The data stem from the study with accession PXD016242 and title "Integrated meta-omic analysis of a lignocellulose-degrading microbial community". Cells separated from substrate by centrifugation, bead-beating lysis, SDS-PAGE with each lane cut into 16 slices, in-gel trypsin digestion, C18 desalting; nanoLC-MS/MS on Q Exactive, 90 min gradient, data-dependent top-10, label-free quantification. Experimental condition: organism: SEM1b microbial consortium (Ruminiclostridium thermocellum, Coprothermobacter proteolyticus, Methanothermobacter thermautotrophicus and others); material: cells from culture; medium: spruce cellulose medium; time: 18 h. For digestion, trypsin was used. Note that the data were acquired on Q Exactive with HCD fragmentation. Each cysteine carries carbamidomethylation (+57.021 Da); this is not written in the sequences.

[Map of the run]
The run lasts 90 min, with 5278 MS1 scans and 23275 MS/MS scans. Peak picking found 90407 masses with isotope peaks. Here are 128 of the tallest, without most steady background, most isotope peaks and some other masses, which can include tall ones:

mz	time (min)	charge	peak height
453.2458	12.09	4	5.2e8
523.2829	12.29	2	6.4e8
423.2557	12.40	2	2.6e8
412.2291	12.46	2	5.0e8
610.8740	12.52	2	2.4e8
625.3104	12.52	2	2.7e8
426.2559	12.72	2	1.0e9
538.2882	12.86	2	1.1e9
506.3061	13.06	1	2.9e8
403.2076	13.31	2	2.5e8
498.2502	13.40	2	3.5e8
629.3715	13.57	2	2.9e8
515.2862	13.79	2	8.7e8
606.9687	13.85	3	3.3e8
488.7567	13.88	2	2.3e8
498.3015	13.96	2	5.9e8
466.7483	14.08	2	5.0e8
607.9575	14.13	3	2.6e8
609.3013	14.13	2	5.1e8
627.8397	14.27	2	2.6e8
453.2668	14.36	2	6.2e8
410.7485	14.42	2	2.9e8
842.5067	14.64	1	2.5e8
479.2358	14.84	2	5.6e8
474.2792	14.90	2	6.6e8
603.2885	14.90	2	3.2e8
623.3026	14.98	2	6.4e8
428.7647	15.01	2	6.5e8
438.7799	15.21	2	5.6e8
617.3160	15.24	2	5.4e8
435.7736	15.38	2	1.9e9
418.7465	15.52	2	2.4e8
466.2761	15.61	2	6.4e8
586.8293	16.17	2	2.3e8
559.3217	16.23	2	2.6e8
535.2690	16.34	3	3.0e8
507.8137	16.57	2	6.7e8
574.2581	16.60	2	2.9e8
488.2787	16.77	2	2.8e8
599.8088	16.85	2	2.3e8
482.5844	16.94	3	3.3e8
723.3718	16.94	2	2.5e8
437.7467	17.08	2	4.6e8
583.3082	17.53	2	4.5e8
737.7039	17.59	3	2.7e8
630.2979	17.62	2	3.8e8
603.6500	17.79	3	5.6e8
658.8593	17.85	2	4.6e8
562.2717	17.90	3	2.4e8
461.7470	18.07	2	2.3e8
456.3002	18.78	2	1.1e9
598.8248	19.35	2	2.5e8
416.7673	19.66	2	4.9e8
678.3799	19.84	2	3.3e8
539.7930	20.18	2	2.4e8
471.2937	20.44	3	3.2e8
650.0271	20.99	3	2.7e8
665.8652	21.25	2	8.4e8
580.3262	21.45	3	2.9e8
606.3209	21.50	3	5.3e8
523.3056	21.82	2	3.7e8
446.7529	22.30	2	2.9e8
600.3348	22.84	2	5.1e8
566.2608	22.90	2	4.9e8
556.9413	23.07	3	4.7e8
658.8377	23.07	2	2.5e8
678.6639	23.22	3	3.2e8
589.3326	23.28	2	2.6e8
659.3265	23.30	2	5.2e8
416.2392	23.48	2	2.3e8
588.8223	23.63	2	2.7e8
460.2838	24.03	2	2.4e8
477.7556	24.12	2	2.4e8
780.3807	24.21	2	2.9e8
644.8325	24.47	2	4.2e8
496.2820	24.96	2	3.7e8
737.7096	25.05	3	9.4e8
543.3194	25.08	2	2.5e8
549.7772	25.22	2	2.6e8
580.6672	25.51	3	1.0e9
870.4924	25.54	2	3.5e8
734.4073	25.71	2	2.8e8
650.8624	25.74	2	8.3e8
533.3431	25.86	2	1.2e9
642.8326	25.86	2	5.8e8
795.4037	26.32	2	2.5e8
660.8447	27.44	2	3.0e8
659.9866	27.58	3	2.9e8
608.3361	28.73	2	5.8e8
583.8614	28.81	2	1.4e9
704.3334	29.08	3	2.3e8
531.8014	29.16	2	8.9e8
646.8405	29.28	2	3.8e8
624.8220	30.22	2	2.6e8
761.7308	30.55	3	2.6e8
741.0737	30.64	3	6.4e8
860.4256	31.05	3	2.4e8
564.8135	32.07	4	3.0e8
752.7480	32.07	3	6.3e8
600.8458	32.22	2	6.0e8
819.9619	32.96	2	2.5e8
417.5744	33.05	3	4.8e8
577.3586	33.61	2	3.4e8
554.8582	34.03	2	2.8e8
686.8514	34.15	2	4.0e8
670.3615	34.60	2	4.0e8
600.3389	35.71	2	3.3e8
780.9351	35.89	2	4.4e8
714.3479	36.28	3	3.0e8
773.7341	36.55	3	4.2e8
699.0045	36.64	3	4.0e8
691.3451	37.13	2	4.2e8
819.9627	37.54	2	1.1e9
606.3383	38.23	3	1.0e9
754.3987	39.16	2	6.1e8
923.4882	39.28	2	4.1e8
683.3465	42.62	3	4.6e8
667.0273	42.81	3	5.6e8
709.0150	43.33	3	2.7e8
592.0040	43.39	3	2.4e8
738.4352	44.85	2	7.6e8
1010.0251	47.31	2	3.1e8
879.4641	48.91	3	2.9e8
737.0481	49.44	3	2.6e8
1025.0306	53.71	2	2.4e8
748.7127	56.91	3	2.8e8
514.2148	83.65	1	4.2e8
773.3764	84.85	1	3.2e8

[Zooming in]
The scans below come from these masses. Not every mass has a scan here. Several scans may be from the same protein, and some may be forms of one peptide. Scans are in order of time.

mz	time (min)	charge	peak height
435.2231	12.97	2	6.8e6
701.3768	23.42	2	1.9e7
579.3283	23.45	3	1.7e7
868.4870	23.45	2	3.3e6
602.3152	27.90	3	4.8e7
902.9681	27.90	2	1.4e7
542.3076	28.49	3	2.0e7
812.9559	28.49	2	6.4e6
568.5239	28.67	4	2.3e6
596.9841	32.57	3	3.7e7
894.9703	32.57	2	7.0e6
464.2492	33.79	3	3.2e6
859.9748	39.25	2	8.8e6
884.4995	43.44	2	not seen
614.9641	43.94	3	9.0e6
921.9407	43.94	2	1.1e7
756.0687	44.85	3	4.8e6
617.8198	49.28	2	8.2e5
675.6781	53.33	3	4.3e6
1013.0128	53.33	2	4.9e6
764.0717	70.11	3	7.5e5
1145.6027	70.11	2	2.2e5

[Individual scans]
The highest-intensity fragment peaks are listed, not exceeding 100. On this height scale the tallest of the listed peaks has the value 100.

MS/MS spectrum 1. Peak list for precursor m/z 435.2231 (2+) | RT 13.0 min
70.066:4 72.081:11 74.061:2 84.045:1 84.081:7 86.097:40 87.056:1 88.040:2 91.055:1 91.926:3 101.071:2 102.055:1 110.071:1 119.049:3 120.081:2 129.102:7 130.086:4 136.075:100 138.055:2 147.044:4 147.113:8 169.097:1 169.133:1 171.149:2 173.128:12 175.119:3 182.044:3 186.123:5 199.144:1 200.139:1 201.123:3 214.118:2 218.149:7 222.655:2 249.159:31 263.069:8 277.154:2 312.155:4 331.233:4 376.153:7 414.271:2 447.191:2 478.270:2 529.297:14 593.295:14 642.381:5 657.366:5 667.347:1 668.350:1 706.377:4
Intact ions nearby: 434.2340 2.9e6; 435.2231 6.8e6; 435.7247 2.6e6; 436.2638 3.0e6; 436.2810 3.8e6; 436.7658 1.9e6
Ion assignments: imm(Y) 136.075, imm(L/I) 86.097, a2 249.159, y5-CH4SO 529.297, y5 593.295, y1 147.113, internal DM[+15.9949] 263.069, internal IDM[+15.9949] 376.153, y2 218.149, y1-H2O 129.102, imm(K-NH3) 84.081, y6-CH4SO 642.381, y3 331.233, y6 706.377, y1-NH3 130.086, y2-NH3 201.123, y4-CH4SO 414.271, y4 478.270, b2 277.154, imm(D) 88.040, internal DM[+15.9949]LA 447.191, y2-H2O 200.139
Best hit: YIDM[+15.9949]LAK [high, 90%]
From: Adenylosuccinate synthetase (purA, A3DK09, Acetivibrio thermocellus)

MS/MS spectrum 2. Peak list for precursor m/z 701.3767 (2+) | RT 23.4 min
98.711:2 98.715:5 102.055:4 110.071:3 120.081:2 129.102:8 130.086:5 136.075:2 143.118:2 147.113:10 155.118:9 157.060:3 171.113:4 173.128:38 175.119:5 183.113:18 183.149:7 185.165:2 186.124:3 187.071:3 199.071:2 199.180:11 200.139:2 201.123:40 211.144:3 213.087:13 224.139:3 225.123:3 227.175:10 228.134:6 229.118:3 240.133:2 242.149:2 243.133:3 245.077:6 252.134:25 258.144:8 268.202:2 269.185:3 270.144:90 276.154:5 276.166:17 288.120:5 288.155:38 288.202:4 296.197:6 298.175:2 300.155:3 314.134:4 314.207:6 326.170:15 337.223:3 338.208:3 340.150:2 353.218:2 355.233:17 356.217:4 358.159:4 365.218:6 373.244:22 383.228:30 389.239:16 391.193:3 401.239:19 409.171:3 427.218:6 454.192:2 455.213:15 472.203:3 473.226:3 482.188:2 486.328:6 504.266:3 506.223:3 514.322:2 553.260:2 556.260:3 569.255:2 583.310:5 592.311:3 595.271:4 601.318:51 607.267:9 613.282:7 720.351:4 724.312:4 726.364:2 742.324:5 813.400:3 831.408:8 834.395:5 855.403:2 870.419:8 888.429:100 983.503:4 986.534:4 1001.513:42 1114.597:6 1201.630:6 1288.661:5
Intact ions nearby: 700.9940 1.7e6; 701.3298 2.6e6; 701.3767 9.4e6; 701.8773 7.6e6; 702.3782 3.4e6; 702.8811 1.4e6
Ion assignments: y7 888.429, b3-H2O 270.144, y10++ 601.318, y8 1001.513, b2 201.123, a2 173.128, b3 288.155, b4-H2O 383.228, a4 373.244, b4 401.239, b2-H2O 183.113, internal LI-CO 199.180, internal LI 227.175, y7-H2O 870.419, internal SLI-H2O 296.197, a5 486.328, y10 1201.630, internal ED 245.077, internal SLI 314.207, internal IN 228.134, y9 1114.597, y11 1288.661, y1 175.119, imm(E) 102.055, y8-H2O 983.503, internal LIE 356.217, internal EDI 358.159, y2 288.202, internal DI 229.118, internal LIE-H2O 338.208, internal INED 472.203, internal IE 243.133, internal IE-H2O 225.123, y10-H2O++ 592.311, internal IN-CO 200.139, internal EDI-H2O 340.150, b5 514.322
Best hit: LSSLIEINEDIR [very low, 30%]

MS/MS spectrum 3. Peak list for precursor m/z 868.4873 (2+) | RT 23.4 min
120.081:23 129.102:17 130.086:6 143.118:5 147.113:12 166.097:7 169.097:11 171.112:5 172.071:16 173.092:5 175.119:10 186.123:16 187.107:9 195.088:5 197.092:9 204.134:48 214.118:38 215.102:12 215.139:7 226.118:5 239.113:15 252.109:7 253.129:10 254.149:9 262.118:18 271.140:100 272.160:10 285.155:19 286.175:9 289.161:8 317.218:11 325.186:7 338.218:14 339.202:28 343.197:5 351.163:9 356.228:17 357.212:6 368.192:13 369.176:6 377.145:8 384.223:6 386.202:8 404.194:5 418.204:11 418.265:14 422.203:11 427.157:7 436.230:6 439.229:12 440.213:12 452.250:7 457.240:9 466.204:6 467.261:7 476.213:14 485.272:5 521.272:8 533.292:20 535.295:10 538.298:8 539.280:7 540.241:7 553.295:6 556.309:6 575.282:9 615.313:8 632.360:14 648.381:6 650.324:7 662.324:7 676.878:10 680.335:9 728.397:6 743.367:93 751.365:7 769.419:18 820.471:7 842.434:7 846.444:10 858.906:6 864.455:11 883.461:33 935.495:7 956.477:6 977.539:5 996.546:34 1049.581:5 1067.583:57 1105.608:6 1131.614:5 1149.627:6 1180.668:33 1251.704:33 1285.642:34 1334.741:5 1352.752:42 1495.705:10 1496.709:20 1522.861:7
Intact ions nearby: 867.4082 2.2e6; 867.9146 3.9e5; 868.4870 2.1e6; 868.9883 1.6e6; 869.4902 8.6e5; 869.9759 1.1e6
Ion assignments: b3 271.140, y10 1067.583, y2 204.134, y13 1352.752, b2 214.118, y9 996.546, y11 1180.668, y8 883.461, y12 1251.704, y5 533.292, internal NGL 285.155, y7 769.419, y1-H2O 129.102, a4 356.228, internal NG 172.071, a2 186.123, y4 418.265, y6 632.360, y1 147.113, internal VD 215.102, y3 317.218, y13++ 676.878, internal GLT 272.160, b3-H2O 253.129, internal LTA 286.175, y2-NH3 187.107, b2-NH3 197.092, internal GLT-H2O 254.149, b6-H2O 538.298, internal NGLT 386.202, b6-NH3 539.280, y15 1522.861, internal LT 215.139, b5-H2O 467.261, internal NH 252.109, b6 556.309, internal AINH 436.230, y1-NH3 130.086, b4 384.223, internal NHVD 466.204, internal TALA 357.212, internal GLTA 343.197, b5 485.272, internal GL-CO 143.118, internal TA 173.092, y13-H2O 1334.741, internal GL 171.112, y10-H2O 1049.581
Best hit: VNGLTALAINHVDTIGK [very high, 99%]
From: Adenylosuccinate synthetase (purA, A3DK09, Acetivibrio thermocellus)

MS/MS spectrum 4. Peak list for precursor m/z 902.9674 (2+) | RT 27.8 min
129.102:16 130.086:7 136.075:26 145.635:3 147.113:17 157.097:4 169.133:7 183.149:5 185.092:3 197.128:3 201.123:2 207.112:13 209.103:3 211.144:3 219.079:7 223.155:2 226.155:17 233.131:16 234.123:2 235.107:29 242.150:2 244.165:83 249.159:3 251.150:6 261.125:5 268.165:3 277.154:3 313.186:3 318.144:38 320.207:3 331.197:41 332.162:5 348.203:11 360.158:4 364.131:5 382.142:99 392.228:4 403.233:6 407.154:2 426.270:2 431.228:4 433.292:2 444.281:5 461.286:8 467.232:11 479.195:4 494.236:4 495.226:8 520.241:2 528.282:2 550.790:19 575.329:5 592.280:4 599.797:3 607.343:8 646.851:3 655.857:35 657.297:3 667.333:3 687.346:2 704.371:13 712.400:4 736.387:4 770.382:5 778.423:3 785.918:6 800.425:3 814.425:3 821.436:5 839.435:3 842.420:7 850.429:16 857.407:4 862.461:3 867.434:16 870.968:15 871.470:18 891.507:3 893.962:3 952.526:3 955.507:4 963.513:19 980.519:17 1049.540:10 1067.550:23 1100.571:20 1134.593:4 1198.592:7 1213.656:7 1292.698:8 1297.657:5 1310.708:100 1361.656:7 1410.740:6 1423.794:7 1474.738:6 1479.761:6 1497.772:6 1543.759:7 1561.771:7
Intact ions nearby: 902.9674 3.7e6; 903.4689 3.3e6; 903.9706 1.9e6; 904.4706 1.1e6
Ion assignments: y11 1310.708, b3 382.142, y2 244.165, y3 331.197, b3-CH4SO 318.144, y11++ 655.857, b2 235.107, imm(Y) 136.075, y9 1100.571, y8 963.513, y9++ 550.790, precursor-CH4SO++ iso1 871.470, y1 147.113, y2-H2O 226.155, y1-H2O 129.102, y7 850.429, internal M[+15.9949]L-CO 233.131, precursor-CH4SO++ 870.968, a2 207.112, internal PLHLNE 704.371, a4 467.232, internal PLH 348.203, y11-H2O 1292.698, internal LPLH 461.286, b4 495.226, y5 607.343, y1-NH3 130.086, b10 1198.592, y10 1213.656, internal AM[+15.9949] 219.079, b11 1361.656, b13-H2O 1543.759, y12 1423.794, b13 1561.771, b7 842.420, internal LH 251.150, b13-CH4SO 1497.772, b12 1474.738, b12-CH4SO 1410.740, y13++ 785.918, b11-CH4SO 1297.657, internal PLHLN 575.329, internal M[+15.9949]L 261.125, internal LP-CO 183.149, internal AM[+15.9949]L 332.162, y14++ 821.436, b3-H2O 364.131, y4 444.281, b8 955.507, b5 592.280, y12++ 712.400, internal SP-CO 157.097, y6 736.387, b10-CH4SO 1134.593, b4-CH4SO 431.228, internal HLNE 494.236, y11-H2O++ 646.851, internal SP 185.092, y3-H2O 313.186, b7-CH4SO 778.423, b8-CH4SO 891.507, a7 814.425, internal LP 211.144, precursor-H2O++ 893.962, b10++ 599.797, internal YL 277.154, internal YL-CO 249.159, internal NEY 407.154, internal LS 201.123, b6-H2O 687.346, internal LH-CO 223.155, y4-H2O 426.270, internal LNEY 520.241, b5-CH4SO 528.282
Best hit: YAM[+15.9949]LPLHLNEYLSPK [moderate, 75%]

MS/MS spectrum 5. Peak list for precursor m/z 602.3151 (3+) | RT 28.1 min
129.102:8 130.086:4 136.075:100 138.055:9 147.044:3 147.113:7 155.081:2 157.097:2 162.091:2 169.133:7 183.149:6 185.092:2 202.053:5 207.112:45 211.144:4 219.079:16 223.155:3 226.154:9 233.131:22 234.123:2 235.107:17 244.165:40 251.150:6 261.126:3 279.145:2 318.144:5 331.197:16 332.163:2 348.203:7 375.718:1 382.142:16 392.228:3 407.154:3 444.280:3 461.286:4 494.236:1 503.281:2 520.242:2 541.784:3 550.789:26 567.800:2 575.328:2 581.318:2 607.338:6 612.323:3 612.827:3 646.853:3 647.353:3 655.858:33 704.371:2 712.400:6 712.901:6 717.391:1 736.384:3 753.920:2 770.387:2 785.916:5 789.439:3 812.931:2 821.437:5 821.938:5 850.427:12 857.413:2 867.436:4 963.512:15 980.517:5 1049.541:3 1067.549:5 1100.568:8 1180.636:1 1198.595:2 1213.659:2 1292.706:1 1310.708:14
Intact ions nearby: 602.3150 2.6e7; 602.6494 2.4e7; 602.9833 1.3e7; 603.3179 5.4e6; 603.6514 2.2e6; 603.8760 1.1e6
Ion assignments: imm(Y) 136.075, a2 207.112, y2 244.165, y11++ 655.858, y9++ 550.789, internal M[+15.9949]L-CO 233.131, b2 235.107, y3 331.197, b3 382.142, internal AM[+15.9949] 219.079, y8 963.512, y11 1310.708, y7 850.427, y2-H2O 226.154, y1-H2O 129.102, y9 1100.568, y1 147.113, internal PLH 348.203, y5 607.338, internal LH 251.150, y12++ iso1 712.901, internal LP-CO 183.149, y12++ 712.400, b3-CH4SO 318.144, y14++ iso1 821.938, y13++ 785.916, y14++ 821.437, internal LPLH 461.286, y1-NH3 130.086, internal LP 211.144, internal NEY 407.154, y9-H2O++ 541.784, y11-H2O++ iso1 647.353, y14-CH4SO++ 789.439, y6 736.384, internal M[+15.9949]L 261.126, internal LH-CO 223.155, y4 444.280, y11-H2O++ 646.853, internal PLHLNE 704.371, y10 1213.659, b10 1198.595, internal AM[+15.9949]L 332.163, internal SP 185.092, internal PLHLN 575.328, y3-H2O++ 157.097, internal LNEY 520.242, y13-CH4SO++ 753.920, internal HLNE 494.236, y11-H2O 1292.706
Best hit: YAM[+15.9949]LPLHLNEYLSPK [moderate, 75%]

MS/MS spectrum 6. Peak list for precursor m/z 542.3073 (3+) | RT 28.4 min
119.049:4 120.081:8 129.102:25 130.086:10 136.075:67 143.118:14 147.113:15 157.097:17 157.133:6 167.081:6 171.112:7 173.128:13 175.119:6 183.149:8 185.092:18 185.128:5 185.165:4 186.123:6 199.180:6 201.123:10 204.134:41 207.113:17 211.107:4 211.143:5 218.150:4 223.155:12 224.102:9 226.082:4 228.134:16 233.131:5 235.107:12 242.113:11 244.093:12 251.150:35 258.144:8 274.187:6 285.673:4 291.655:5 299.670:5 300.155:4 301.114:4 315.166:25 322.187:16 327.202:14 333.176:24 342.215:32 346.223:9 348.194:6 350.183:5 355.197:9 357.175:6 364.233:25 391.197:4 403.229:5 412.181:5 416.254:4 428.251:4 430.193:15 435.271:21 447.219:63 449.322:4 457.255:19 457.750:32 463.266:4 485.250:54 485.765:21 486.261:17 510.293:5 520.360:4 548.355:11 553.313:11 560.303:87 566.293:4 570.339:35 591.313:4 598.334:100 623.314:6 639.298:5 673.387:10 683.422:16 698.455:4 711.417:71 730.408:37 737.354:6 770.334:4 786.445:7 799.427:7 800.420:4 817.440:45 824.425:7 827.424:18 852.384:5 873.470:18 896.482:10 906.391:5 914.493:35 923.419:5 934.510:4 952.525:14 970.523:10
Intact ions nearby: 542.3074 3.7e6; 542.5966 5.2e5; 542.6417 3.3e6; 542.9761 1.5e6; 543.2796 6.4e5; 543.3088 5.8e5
Ion assignments: b5 598.334, y5 560.303, b6 711.417, imm(Y) 136.075, y4 447.219, b4 485.250, y8 817.440, y2 204.134, y7 730.408, a5 570.339, internal LH 251.150, y9 914.493, y9++ 457.750, internal LHL 364.233, y1-H2O 129.102, y3-H2O 315.166, y3 333.176, internal ALHL 435.271, a4 457.255, internal PS 185.092, a2 207.113, internal PS-CO 157.097, a6 683.422, internal LN 228.134, internal ALH 322.187, y4-NH3 430.193, y1 147.113, b9 952.525, internal GI-CO 143.118, b2 235.107, internal NE 244.093, internal LH-CO 223.155, internal PSG 242.113, y1-NH3 130.086, y6 673.387, y9-H2O 896.482, internal PSG-H2O 224.102, internal IPSG 355.197, internal IP-CO 183.149, internal SGI 258.144, y8-H2O 799.427, internal GI 171.112, internal PS-H2O 167.081, internal LNE 357.175, y2-H2O 186.123, b3 348.194, internal AL-CO 157.133, internal IP 211.143, b5++ 299.670, internal AL 185.128, internal NEG 301.114, b9-H2O 934.510, internal NE-H2O 226.082, y8-NH3 800.420
Best hit: YALHLIPSGILNEGK [very high, 99%]
From: Adenylosuccinate synthetase (purA, A3DK09, Acetivibrio thermocellus)

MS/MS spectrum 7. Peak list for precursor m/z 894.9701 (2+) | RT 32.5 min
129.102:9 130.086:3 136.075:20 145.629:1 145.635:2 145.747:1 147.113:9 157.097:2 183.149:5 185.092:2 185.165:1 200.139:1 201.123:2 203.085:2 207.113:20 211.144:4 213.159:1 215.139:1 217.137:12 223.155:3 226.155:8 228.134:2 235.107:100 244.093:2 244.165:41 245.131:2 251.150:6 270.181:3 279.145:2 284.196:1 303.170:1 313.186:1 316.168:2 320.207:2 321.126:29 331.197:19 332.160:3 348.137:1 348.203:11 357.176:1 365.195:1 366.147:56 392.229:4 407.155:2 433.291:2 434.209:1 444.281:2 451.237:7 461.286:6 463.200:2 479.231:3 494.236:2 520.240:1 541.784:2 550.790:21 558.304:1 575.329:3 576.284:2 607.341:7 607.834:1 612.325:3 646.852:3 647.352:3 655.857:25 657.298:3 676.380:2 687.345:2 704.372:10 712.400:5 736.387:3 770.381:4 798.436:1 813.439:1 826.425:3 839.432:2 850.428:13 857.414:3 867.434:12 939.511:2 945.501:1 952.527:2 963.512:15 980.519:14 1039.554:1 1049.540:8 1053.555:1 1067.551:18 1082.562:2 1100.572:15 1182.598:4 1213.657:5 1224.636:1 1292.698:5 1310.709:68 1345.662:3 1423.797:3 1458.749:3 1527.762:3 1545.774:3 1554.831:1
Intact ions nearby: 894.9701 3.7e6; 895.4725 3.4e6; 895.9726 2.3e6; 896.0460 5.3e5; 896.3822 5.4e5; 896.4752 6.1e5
Ion assignments: b2 235.107, y11 1310.709, b3 366.147, y2 244.165, y11++ 655.857, y9++ 550.790, a2 207.113, imm(Y) 136.075, y3 331.197, y8 963.512, y9 1100.572, y7 850.428, internal ML-CO 217.137, internal PLH 348.203, internal PLHLNE 704.372, y1 147.113, y1-H2O 129.102, y2-H2O 226.155, a4 451.237, y5 607.341, internal LH 251.150, internal LPLH 461.286, y12++ 712.400, y10 1213.657, internal LP-CO 183.149, y11-H2O 1292.698, b10 1182.598, internal LP 211.144, y1-NH3 130.086, b11 1345.662, b13 1545.774, b7 826.425, y12 1423.797, y11-H2O++ iso1 647.352, y6 736.387, b4 479.231, internal PLHLN 575.329, b13-H2O 1527.762, y11-H2O++ 646.852, internal LH-CO 223.155, b12 1458.749, internal ML 245.131, internal AM 203.085, b8 939.511, y4 444.281, internal HLNE 494.236, internal NEY 407.155, b5 576.284, internal SP-CO 157.097, internal SP 185.092, internal LN 228.134, internal LS 201.123, internal AML 316.168, y9-H2O++ 541.784, y9-H2O 1082.562, internal NE 244.093, b9 1053.555, y13 1554.831, y8-H2O 945.501, internal LN-CO 200.139, internal LNEY 520.240, y3-H2O 313.186, a7 798.436, b3-H2O 348.137, y14++ 813.439, internal HLN 365.195, internal LNE 357.176
Best hit: YAMLPLHLNEYLSPK [moderate, 75%]

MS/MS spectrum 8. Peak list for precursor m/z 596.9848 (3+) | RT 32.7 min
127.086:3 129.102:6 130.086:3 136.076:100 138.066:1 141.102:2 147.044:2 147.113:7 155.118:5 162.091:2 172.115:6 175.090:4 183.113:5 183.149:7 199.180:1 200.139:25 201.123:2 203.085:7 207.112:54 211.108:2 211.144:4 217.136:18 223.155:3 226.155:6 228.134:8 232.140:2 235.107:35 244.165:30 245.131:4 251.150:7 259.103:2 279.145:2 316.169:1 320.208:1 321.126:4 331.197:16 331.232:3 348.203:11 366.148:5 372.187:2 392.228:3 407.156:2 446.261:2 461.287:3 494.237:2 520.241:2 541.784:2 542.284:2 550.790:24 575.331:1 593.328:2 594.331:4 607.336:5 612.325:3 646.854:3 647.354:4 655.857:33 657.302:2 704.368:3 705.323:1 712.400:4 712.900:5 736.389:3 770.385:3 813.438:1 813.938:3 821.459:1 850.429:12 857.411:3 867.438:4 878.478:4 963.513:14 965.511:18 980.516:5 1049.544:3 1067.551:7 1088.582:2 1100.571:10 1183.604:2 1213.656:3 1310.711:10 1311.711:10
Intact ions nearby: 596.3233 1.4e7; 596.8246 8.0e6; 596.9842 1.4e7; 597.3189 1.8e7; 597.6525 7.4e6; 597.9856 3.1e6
Ion assignments: imm(Y) 136.076, a2 207.112, b2 235.107, y11++ 655.857, y2 244.165, internal LN-CO 200.139, y9++ 550.790, internal ML-CO 217.136, y3 331.197, y8 963.513, y7 850.429, internal PLH 348.203, y9 1100.571, y11 iso1 1311.711, y11 1310.711, internal LN 228.134, internal LP-CO 183.149, y1 147.113, internal AM 203.085, internal LH 251.150, y1-H2O 129.102, y2-H2O 226.155, b3 366.148, internal LS-H2O 183.113, y12++ iso1 712.900, y12++ 712.400, y11-H2O++ iso1 647.354, internal ML 245.131, internal AM-CO 175.090, internal LP 211.144, internal LPLH 461.287, internal LH-CO 223.155, y11-H2O++ 646.854, internal PLHLNE 704.368, y10 1213.656, y1-NH3 130.086, y6 736.389, y14++ iso1 813.938, y9-H2O++ iso1 542.284, y9-H2O++ 541.784, internal LNEY 520.241, internal NEY 407.156, internal LS 201.123, internal HLNE 494.237, internal PLHLN 575.331, internal AML 316.169, y14++ 813.438
Best hit: YAMLPLHLNEYLSPK [moderate, 75%]

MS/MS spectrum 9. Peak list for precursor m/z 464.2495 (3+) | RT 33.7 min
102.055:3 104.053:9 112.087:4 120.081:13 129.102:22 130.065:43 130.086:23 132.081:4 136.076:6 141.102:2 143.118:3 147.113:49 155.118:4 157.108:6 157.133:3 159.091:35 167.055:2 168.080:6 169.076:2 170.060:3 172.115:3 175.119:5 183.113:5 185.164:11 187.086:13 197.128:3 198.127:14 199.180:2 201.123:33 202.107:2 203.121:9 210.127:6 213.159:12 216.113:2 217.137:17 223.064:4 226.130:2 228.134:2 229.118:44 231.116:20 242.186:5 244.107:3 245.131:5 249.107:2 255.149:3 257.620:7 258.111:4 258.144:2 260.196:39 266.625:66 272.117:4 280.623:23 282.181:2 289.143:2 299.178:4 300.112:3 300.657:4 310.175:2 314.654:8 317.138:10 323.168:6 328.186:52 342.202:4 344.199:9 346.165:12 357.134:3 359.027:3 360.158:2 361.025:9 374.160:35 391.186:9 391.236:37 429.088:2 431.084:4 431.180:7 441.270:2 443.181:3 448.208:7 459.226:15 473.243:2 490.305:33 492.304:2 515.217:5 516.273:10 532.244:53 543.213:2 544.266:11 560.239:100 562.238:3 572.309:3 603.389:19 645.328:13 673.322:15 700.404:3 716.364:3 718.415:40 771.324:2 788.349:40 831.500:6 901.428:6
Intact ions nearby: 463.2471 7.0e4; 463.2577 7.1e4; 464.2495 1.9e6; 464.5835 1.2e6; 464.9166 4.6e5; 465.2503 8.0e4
Ion assignments: b4 560.239, a4 532.244, internal DLV 328.186, y1 147.113, internal LD 229.118, y6 718.415, b6 788.349, y2 260.196, y3 391.236, imm(W) 159.091, b3 374.160, internal LD-CO 201.123, y4 490.305, y1-NH3 130.086, b4++ 280.623, y1-H2O 129.102, internal VM 231.116, y5 603.389, internal MI-CO 217.137, internal DLVM 459.226, b5 673.322, a5 645.328, internal LV 213.159, a3 346.165, internal LV-CO 185.164, b2 317.138, imm(M) 104.053, internal LVM 344.199, internal VM-CO 203.121, y7 831.500, b7 901.428, y2-H2O 242.186, internal MI 245.131, imm(R-NH3) 112.087, internal LDL 342.202, b2-NH3 300.112, b3-NH3 357.134, y6-H2O 700.404, internal GW 244.107, internal LDLV 441.270, a2 289.143, internal GW-CO 216.113, b6-NH3 771.324, b4-NH3 543.213
Best hit: RCGWLDLVMIK [very high, 99%]
From: Adenylosuccinate synthetase (purA, A3DK09, Acetivibrio thermocellus)

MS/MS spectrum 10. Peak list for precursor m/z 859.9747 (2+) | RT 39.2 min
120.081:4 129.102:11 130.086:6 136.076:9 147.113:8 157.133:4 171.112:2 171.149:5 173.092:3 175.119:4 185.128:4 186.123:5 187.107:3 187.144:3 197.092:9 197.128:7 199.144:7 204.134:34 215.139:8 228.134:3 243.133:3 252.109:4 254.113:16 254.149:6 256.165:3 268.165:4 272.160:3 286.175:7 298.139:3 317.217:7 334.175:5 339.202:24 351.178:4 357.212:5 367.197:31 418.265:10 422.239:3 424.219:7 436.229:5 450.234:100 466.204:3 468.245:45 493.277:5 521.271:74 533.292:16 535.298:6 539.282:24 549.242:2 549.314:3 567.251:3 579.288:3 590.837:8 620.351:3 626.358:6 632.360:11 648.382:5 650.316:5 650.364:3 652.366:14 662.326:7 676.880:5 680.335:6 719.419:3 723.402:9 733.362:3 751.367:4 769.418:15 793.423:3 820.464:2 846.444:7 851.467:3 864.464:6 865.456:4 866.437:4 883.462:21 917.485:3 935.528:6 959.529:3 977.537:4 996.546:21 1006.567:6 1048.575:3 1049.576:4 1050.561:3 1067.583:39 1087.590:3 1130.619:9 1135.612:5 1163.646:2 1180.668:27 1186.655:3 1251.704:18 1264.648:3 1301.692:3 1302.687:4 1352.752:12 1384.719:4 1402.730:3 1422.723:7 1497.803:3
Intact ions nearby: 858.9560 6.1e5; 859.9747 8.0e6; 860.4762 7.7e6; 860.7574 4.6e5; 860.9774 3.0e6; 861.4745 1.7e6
Relative to scan 3, this peptide measures about 17.03 Da lighter. The peaks in common include that scan's y7, y8, y9, y10, y11, y12, y13 and y13++. Moved by the same mass: scan 3's b2 to 197.092, b3 to 254.113, b4 to 367.197, b5 to 468.245, b6 to 539.282.
Ion assignments: b5-H2O 450.234, b6-H2O 521.271, b5 468.245, y10 1067.583, y2 204.134, b4 367.197, y11 1180.668, b6 539.282, a4 339.202, y9 996.546, y8 883.462, y12 1251.704, b3 254.113, y5 533.292, y7 769.418, b7 652.366, y13 1352.752, y6 632.360, y1-H2O 129.102, y4 418.265, b8 723.402, b2 197.092, y1 147.113, internal LT 215.139, y11++ 590.837, internal LTA 286.175, y3 317.217, internal LT-H2O 197.128, internal GLT-H2O 254.149, y12++ 626.358, y1-NH3 130.086, y2-H2O 186.123, y13++ 676.880, internal TALA 357.212, internal AINH 436.229, b13 iso1 1302.687, internal AL 185.128, internal AL-CO 157.133, y8-H2O 865.456, internal NH 252.109, internal NHV 351.178, b14-H2O 1384.719, y10-H2O 1049.576, internal LTA-H2O 268.165, y8-NH3 866.437, internal NHVD 466.204, internal TA 173.092, b13 1301.692, b11 1087.590, b15-H2O 1497.803, internal GLT 272.160, internal ALA 256.165, precursor-NH3++ 851.467, y2-NH3 187.107, b12 1186.655, b14 1402.730, internal LT-CO 187.144, y10-NH3 1050.561, internal IN 228.134, y11-NH3 1163.646, internal GL 171.112
Best hit: VN[-17.0265]GLTALAINHVDTIGK [moderate, 75%]
From: Adenylosuccinate synthetase (purA, A3DK09, Acetivibrio thermocellus), if the peptide is right

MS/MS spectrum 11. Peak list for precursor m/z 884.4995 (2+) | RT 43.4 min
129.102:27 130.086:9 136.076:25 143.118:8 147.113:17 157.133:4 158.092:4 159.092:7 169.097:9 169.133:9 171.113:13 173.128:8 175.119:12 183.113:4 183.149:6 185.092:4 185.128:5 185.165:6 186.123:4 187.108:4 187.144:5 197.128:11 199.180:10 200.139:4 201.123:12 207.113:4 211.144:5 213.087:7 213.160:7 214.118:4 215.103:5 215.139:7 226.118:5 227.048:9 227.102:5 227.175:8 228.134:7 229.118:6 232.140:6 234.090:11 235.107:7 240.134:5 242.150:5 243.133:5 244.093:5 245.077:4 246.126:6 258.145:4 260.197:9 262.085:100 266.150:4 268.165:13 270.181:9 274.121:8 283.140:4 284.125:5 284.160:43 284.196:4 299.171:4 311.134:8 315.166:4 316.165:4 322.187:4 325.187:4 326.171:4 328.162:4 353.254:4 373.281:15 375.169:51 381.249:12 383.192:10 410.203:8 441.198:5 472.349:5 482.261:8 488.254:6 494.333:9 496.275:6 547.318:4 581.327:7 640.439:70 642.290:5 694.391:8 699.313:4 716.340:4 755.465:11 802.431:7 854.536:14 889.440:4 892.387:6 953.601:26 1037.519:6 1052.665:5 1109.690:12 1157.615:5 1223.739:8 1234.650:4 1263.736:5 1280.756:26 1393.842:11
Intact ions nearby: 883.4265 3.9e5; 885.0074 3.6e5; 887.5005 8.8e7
Ion assignments: b2 262.085, y6 640.439, b3 375.169, y1-H2O 129.102, y9 953.601, y13 1280.756, y1 147.113, y3 373.281, y8 854.536, internal PAV 268.165, internal IG 171.113, internal PAVL 381.249, y11 1109.690, y7 755.465, a2 234.090, y14 1393.842, internal II-CO 199.180, internal VDPA 383.192, y1-NH3 130.086, internal PAVLL 494.333, internal PA 169.097, y2 260.197, internal IG-CO 143.118, internal II 227.175, y12 1223.739, internal CI 274.121, internal DP 213.087, internal VL 213.160, internal CI-CO 246.126, internal VL-CO 185.165, b4 488.254, b6-NH3 642.290, y13-NH3 1263.736, internal DPA 284.125, y10 1052.665, internal VD 215.103, y4 472.349, internal GNGV 328.162, internal DP-CO 185.092, b7-NH3 699.313, internal VD-CO 187.108, b7 716.340, internal IIG 284.196
Best hit: TCIIGNGVVVDPAVLLK [high, 90%]
From: Adenylosuccinate synthetase (purA, A3DK09, Acetivibrio thermocellus)

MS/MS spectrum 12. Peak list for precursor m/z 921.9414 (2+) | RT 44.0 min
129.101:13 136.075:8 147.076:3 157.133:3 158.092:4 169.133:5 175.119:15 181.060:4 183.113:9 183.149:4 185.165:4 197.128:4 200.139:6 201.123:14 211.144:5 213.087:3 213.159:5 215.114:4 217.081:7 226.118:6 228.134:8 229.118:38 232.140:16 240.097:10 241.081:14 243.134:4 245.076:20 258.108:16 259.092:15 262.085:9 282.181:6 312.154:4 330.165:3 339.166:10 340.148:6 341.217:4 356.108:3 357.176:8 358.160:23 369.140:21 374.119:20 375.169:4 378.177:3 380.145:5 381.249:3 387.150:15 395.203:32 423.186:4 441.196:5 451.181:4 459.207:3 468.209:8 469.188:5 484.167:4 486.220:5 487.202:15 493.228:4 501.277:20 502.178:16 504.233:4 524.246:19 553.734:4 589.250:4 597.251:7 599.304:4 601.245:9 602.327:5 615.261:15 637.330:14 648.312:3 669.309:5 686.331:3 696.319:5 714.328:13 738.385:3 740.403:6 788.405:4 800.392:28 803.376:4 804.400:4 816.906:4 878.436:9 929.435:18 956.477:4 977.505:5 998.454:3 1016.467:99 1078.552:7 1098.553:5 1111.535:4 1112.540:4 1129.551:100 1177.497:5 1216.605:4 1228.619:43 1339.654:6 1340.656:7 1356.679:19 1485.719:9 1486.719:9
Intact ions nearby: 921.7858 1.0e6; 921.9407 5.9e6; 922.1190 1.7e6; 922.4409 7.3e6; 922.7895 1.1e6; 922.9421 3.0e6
Ion assignments: y9 1129.551, y8 1016.467, y10 1228.619, b2 229.118, y3 395.203, y6 800.392, b3 358.160, internal EEQ-H2O 369.140, internal DE 245.076, internal DEE 374.119, y4 524.246, y11 1356.679, y7 929.435, internal EQ 258.108, y2 232.140, internal DEEQ 502.178, b4 487.202, internal EE 259.092, internal EEQ 387.150, b5 615.261, y1 175.119, y5 637.330, a2 201.123, internal EE-H2O 241.081, b6 714.328, internal EQ-H2O 240.097, internal EQV-H2O 339.166, y12 iso1 1486.719, y12 1485.719, internal QV 228.134, imm(Y) 136.075, internal EQV 357.176, internal SE 217.081, b5-H2O 597.251, y11-NH3 iso1 1340.656, b3-H2O 340.148, y11-NH3 1339.654, internal QV-CO 200.139, b4-H2O 469.188, internal EEQV 486.220, internal SEY 380.145, internal VI 213.159, b6-H2O 696.319, y2-NH3 215.114, y9-H2O iso1 1112.540, internal ISEY 493.228, internal LE 243.134, internal QVI 341.217, internal VI-CO 185.165, y1-NH3 158.092, y9-H2O 1111.535, internal DEE-H2O 356.108, a3 330.165, a6 686.331, y3-NH3 378.177, y8-H2O 998.454, a4 459.207
Best hit: LDEEQVISEYLEYGR [very high, 99%]
From: Adenylosuccinate synthetase (purA, A3DK09, Acetivibrio thermocellus)
Apparently also in the isolation window: NM[+15.9949]ITGAAQMDGAILVVAATDGVM[+15.9949]PQTR, charge 3, m/z 921.79; its peaks: b2 262.085, b3 375.169, y4 501.277, y5 648.312, b8 803.376, y7 804.400, b12 1177.497

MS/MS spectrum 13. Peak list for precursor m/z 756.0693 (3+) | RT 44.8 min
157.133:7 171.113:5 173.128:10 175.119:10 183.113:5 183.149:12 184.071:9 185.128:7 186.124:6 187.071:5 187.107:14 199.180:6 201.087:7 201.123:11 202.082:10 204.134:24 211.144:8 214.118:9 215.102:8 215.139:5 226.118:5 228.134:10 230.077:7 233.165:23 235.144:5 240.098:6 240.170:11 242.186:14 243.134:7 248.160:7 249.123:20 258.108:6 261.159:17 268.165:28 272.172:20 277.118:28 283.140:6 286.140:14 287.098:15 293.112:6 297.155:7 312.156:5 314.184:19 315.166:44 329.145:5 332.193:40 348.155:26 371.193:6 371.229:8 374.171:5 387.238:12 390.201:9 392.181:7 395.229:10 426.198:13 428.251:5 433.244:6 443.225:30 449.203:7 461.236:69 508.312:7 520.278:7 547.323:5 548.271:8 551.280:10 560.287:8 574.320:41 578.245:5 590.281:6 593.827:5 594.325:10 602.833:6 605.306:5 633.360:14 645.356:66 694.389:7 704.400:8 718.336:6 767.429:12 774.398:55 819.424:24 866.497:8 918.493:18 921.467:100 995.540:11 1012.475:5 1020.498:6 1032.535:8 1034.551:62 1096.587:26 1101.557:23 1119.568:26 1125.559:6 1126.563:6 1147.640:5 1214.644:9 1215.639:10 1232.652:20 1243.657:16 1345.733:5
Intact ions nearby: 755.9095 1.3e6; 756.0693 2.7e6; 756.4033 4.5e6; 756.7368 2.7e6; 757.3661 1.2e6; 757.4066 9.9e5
Ion assignments: y8 921.467, y4 461.236, y6 645.356, y9 1034.551, y7 774.398, y3-NH3 315.166, y5 574.320, y3 332.193, y4-H2O 443.225, internal FE 277.118, b10 1119.568, internal FEA 348.155, y2 204.134, b7 819.424, internal IF-CO 233.165, b10-H2O 1101.557, internal FE-CO 249.123, b11 1232.652, y3-H2O 314.184, b8 918.493, internal IF 261.159, b5 633.360, b2 242.186, y2-NH3 187.107, internal VAD 286.140, internal SI 201.123, internal SI-CO 173.128, b10-H2O++ 551.280, internal NS 202.082, b11-H2O iso1 1215.639, internal VN 214.118, b11-H2O 1214.644, internal NS-H2O 184.071, internal IFE 390.201, b6 704.400, b10++ 560.287, b3 371.229, internal DV 215.102, b9 1032.535, internal AI-CO 157.133, internal KEYV 520.278, internal AI 185.128, internal IE 243.134, internal YVAD 449.203, internal EYV 392.181, internal EA 201.087, internal EQ-H2O 240.098, internal EY 293.112, y2-H2O 186.124, internal EQ 258.108, internal IEQ 371.193, internal SI-H2O 183.113, y10 1147.640, b12 1345.733, internal DVN 329.145, internal NSII 428.251, internal AD 187.071, internal EYV-H2O 374.171, internal VA 171.113, internal IE-CO 215.139
Best hit: LKEYVADVNSIIFEAIEQGK [very high, 99%]
From: Adenylosuccinate synthetase (purA, A3DK09, Acetivibrio thermocellus)

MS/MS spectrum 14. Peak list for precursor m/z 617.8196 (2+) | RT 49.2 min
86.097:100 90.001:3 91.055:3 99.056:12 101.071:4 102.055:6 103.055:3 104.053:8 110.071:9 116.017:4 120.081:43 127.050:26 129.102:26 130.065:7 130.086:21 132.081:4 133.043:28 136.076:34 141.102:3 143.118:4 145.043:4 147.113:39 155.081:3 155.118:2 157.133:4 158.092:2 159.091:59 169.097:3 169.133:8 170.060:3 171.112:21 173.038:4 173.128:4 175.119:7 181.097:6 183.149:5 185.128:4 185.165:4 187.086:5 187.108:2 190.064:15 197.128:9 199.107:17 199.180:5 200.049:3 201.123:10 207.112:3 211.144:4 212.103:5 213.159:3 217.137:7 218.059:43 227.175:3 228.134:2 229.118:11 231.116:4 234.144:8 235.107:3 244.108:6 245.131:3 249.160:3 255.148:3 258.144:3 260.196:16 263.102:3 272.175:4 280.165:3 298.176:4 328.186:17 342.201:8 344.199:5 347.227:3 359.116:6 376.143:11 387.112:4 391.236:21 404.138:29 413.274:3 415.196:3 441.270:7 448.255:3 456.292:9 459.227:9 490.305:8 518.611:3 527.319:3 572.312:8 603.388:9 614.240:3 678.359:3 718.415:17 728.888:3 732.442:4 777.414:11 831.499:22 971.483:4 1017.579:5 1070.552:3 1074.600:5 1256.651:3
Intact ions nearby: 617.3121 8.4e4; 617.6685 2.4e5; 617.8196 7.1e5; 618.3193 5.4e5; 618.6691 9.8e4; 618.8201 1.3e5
Against scan 9, this peptide measures about 156.10 Da lighter. Shared peaks include scan 9's y1, y2, y3, y4, y5, y6 and y7. Moved by the same mass: that scan's b3 to 218.059 (b2 here), b4 to 404.138 (b3 here).
Ion assignments: imm(L/I) 86.097, imm(W) 159.091, b2 218.059, y1 147.113, b3 404.138, a1 133.043, y1-H2O 129.102, y7 831.499, y1-NH3 130.086, y3 391.236, internal DLV 328.186, y6 718.415, y2 260.196, a2 190.064, internal LD 229.118, a3 376.143, internal LD-CO 201.123, internal DLVM 459.227, y5 603.388, imm(M) 104.053, internal LDL 342.201, y4 490.305, internal LDLV 441.270, internal MI-CO 217.137, internal GW 244.108, internal LVM 344.199, y8 1017.579, y9 1074.600, internal VM 231.116, internal LV-CO 185.165, internal LV 213.159, internal WLD 415.196, b5-H2O 614.240, internal MI 245.131, b2-H2O 200.049
Best hit: CGWLDLVMIK [very high, 99%]
From: Adenylosuccinate synthetase (purA, A3DK09, Acetivibrio thermocellus)

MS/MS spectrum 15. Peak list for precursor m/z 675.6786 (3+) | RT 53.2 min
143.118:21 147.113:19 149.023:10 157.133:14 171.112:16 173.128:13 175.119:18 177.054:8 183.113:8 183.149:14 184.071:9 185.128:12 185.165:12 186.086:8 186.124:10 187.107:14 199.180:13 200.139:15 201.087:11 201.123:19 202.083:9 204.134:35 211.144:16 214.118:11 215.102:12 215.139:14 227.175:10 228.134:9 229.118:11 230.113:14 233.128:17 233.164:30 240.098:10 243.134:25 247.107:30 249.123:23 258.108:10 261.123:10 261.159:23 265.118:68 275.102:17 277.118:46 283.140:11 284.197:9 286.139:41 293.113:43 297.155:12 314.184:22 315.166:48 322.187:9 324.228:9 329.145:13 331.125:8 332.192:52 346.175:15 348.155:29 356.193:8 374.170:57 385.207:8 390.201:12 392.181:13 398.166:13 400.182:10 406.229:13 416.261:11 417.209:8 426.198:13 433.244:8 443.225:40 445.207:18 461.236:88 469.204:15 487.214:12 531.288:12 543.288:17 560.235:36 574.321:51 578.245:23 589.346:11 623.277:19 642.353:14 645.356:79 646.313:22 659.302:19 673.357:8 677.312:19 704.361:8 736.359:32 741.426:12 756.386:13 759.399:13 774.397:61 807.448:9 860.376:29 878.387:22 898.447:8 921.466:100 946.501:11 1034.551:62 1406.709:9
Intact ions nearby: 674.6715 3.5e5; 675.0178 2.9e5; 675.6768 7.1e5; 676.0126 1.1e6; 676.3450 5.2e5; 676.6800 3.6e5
Relative to scan 13, this peptide measures about 241.17 Da lighter. The peaks in common include that scan's y2, y3, y4, y5, y6, y7, y8 and y9. Shifted by that mass: scan 13's b5 to 392.181 (b3 here), b7 to 578.245 (b5 here), b8 to 677.312 (b6 here), b10 to 878.387 (b8 here).
Ion assignments: y8 921.466, y4 461.236, y6 645.356, a2 265.118, y9 1034.551, y7 774.397, b3-H2O 374.170, y3 332.192, y5 574.321, y3-NH3 315.166, internal FE 277.118, b2 293.113, internal VAD 286.139, y4-H2O 443.225, b5-H2O 560.235, y2 204.134, internal IF-CO 233.164, internal FEA 348.155, b8-H2O 860.376, internal IE 243.134, internal FE-CO 249.123, b5 578.245, internal IF 261.159, b8 878.387, y3-H2O 314.184, internal VA-CO 143.118, b6-H2O 659.302, y1 147.113, internal SI 201.123, b6 677.312, b4-H2O 445.207, b2-H2O 275.102, internal VA 171.112, internal AI-CO 157.133, y2-NH3 187.107, internal EQ-CO 230.113, internal IE-CO 215.139, internal SI-CO 173.128, b3 392.181, y7-H2O 756.386, internal DVN 329.145, internal II-CO 199.180, internal IFE 390.201, internal AI 185.128, internal DV 215.102, internal EA 201.087, internal VN 214.118, internal II 227.175, internal ADVN 400.182, internal EQ 258.108, y2-H2O 186.124, internal EQ-H2O 240.098, internal NS 202.083, internal NS-H2O 184.071, internal SI-H2O 183.113, internal VADV 385.207, internal QG 186.086
Best hit: EYVADVNSIIFEAIEQGK [very high, 99%]
From: Adenylosuccinate synthetase (purA, A3DK09, Acetivibrio thermocellus)

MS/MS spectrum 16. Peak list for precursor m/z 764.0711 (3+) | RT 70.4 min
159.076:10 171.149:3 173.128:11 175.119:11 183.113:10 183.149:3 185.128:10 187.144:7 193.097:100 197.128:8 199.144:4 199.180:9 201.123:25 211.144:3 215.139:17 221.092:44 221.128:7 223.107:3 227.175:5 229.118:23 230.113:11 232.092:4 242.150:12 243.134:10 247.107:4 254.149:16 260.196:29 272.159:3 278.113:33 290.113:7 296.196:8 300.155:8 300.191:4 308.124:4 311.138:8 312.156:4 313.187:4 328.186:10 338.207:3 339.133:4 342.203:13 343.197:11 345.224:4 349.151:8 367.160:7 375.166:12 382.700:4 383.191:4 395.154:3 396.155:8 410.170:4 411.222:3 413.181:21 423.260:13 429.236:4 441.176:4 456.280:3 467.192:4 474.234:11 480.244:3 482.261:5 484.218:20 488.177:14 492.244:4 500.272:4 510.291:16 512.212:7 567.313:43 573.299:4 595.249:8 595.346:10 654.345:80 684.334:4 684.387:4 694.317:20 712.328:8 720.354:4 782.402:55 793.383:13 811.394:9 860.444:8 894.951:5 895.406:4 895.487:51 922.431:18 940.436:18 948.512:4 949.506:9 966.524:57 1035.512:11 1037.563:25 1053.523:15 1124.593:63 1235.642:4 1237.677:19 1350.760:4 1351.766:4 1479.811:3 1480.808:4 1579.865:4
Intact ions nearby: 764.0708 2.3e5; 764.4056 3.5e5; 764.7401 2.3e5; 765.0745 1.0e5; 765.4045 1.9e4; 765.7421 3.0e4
Ion assignments: a2 193.097, y6 654.345, y11 1124.593, y9 966.524, y7 782.402, y8 895.487, b2 221.092, y5 567.313, b3 278.113, y2 260.196, y10 1037.563, internal TV 201.123, internal VE 229.118, a4 413.181, b7-H2O 694.317, a5 484.218, y12 1237.677, b9 940.436, b9-H2O 922.431, internal EI-CO 215.139, y4 510.291, internal ATV-H2O 254.149, b10 1053.523, y3 423.260, internal VEI 342.203, b8-H2O 793.383, internal LQ 242.150, b10-H2O 1035.512, internal TV-CO 173.128, internal SAA 230.113, internal LSAA 343.197, internal EI 243.134, internal TV-H2O 183.113, internal VVE 328.186, internal AL 185.128, internal SA 159.076, internal IL-CO 199.180, b8 811.394, b7 712.328, b6-H2O 595.249, internal GSY-H2O 290.113, b5 512.212, internal IL 227.175, y13 iso1 1351.766, internal TVVE 429.236, y14 iso1 1480.808, internal ALQ 313.187, y7-H2O++ 382.700, internal SGS 232.092, y13 1350.760, b4 441.176, a7 684.334, internal VV 199.144, y9-H2O 948.512, internal GSY 308.124, internal TVV 300.191, y7-NH3++ 383.191, internal ATV 272.159, internal VV-CO 171.149, y14 1479.811, internal SGSY 395.154
Best hit: GYGYATVVEILSAALQSGSYLK [very high, 99%]
From: Malate dehydrogenase Mdh (mdh, L7VTK5, Thermoclostridium stercorarium)

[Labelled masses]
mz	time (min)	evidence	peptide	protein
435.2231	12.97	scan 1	YIDM[+15.9949]LAK	purA
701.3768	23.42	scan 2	LSSLIEINEDIR (only a guess)	-
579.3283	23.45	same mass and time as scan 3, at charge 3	VNGLTALAINHVDTIGK	purA
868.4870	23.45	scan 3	VNGLTALAINHVDTIGK	purA
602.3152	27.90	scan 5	YAM[+15.9949]LPLHLNEYLSPK (uncertain)	-
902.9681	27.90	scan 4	YAM[+15.9949]LPLHLNEYLSPK (uncertain)	-
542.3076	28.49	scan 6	YALHLIPSGILNEGK	purA
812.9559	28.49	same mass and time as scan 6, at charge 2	YALHLIPSGILNEGK	purA
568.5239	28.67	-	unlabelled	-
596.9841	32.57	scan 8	YAMLPLHLNEYLSPK (uncertain)	-
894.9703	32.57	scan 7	YAMLPLHLNEYLSPK (uncertain)	-
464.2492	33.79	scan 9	RCGWLDLVMIK	purA
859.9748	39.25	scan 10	VN[-17.0265]GLTALAINHVDTIGK (uncertain)	purA, if the peptide is right
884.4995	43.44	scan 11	TCIIGNGVVVDPAVLLK	purA
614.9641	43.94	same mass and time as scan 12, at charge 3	LDEEQVISEYLEYGR	purA
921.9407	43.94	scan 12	LDEEQVISEYLEYGR	purA
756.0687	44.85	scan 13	LKEYVADVNSIIFEAIEQGK	purA
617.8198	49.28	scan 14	CGWLDLVMIK	purA
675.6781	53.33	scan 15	EYVADVNSIIFEAIEQGK	purA
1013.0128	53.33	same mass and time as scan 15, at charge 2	EYVADVNSIIFEAIEQGK	purA
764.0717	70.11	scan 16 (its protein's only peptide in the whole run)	GYGYATVVEILSAALQSGSYLK	mdh (rests on one peptide)
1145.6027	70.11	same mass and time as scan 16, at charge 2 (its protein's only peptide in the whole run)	GYGYATVVEILSAALQSGSYLK	mdh (rests on one peptide)

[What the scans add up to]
- Scans 1, 3, 6, 9, 11, 12, 13, 14 and 15: 9 peptides of Adenylosuccinate synthetase (purA, A3DK09, Acetivibrio thermocellus). These scans cover residues 19-25, 50-81, 180-194, 196-215, 305-315 and 320-336 of its 424 residues. Scan 10 may belong here too.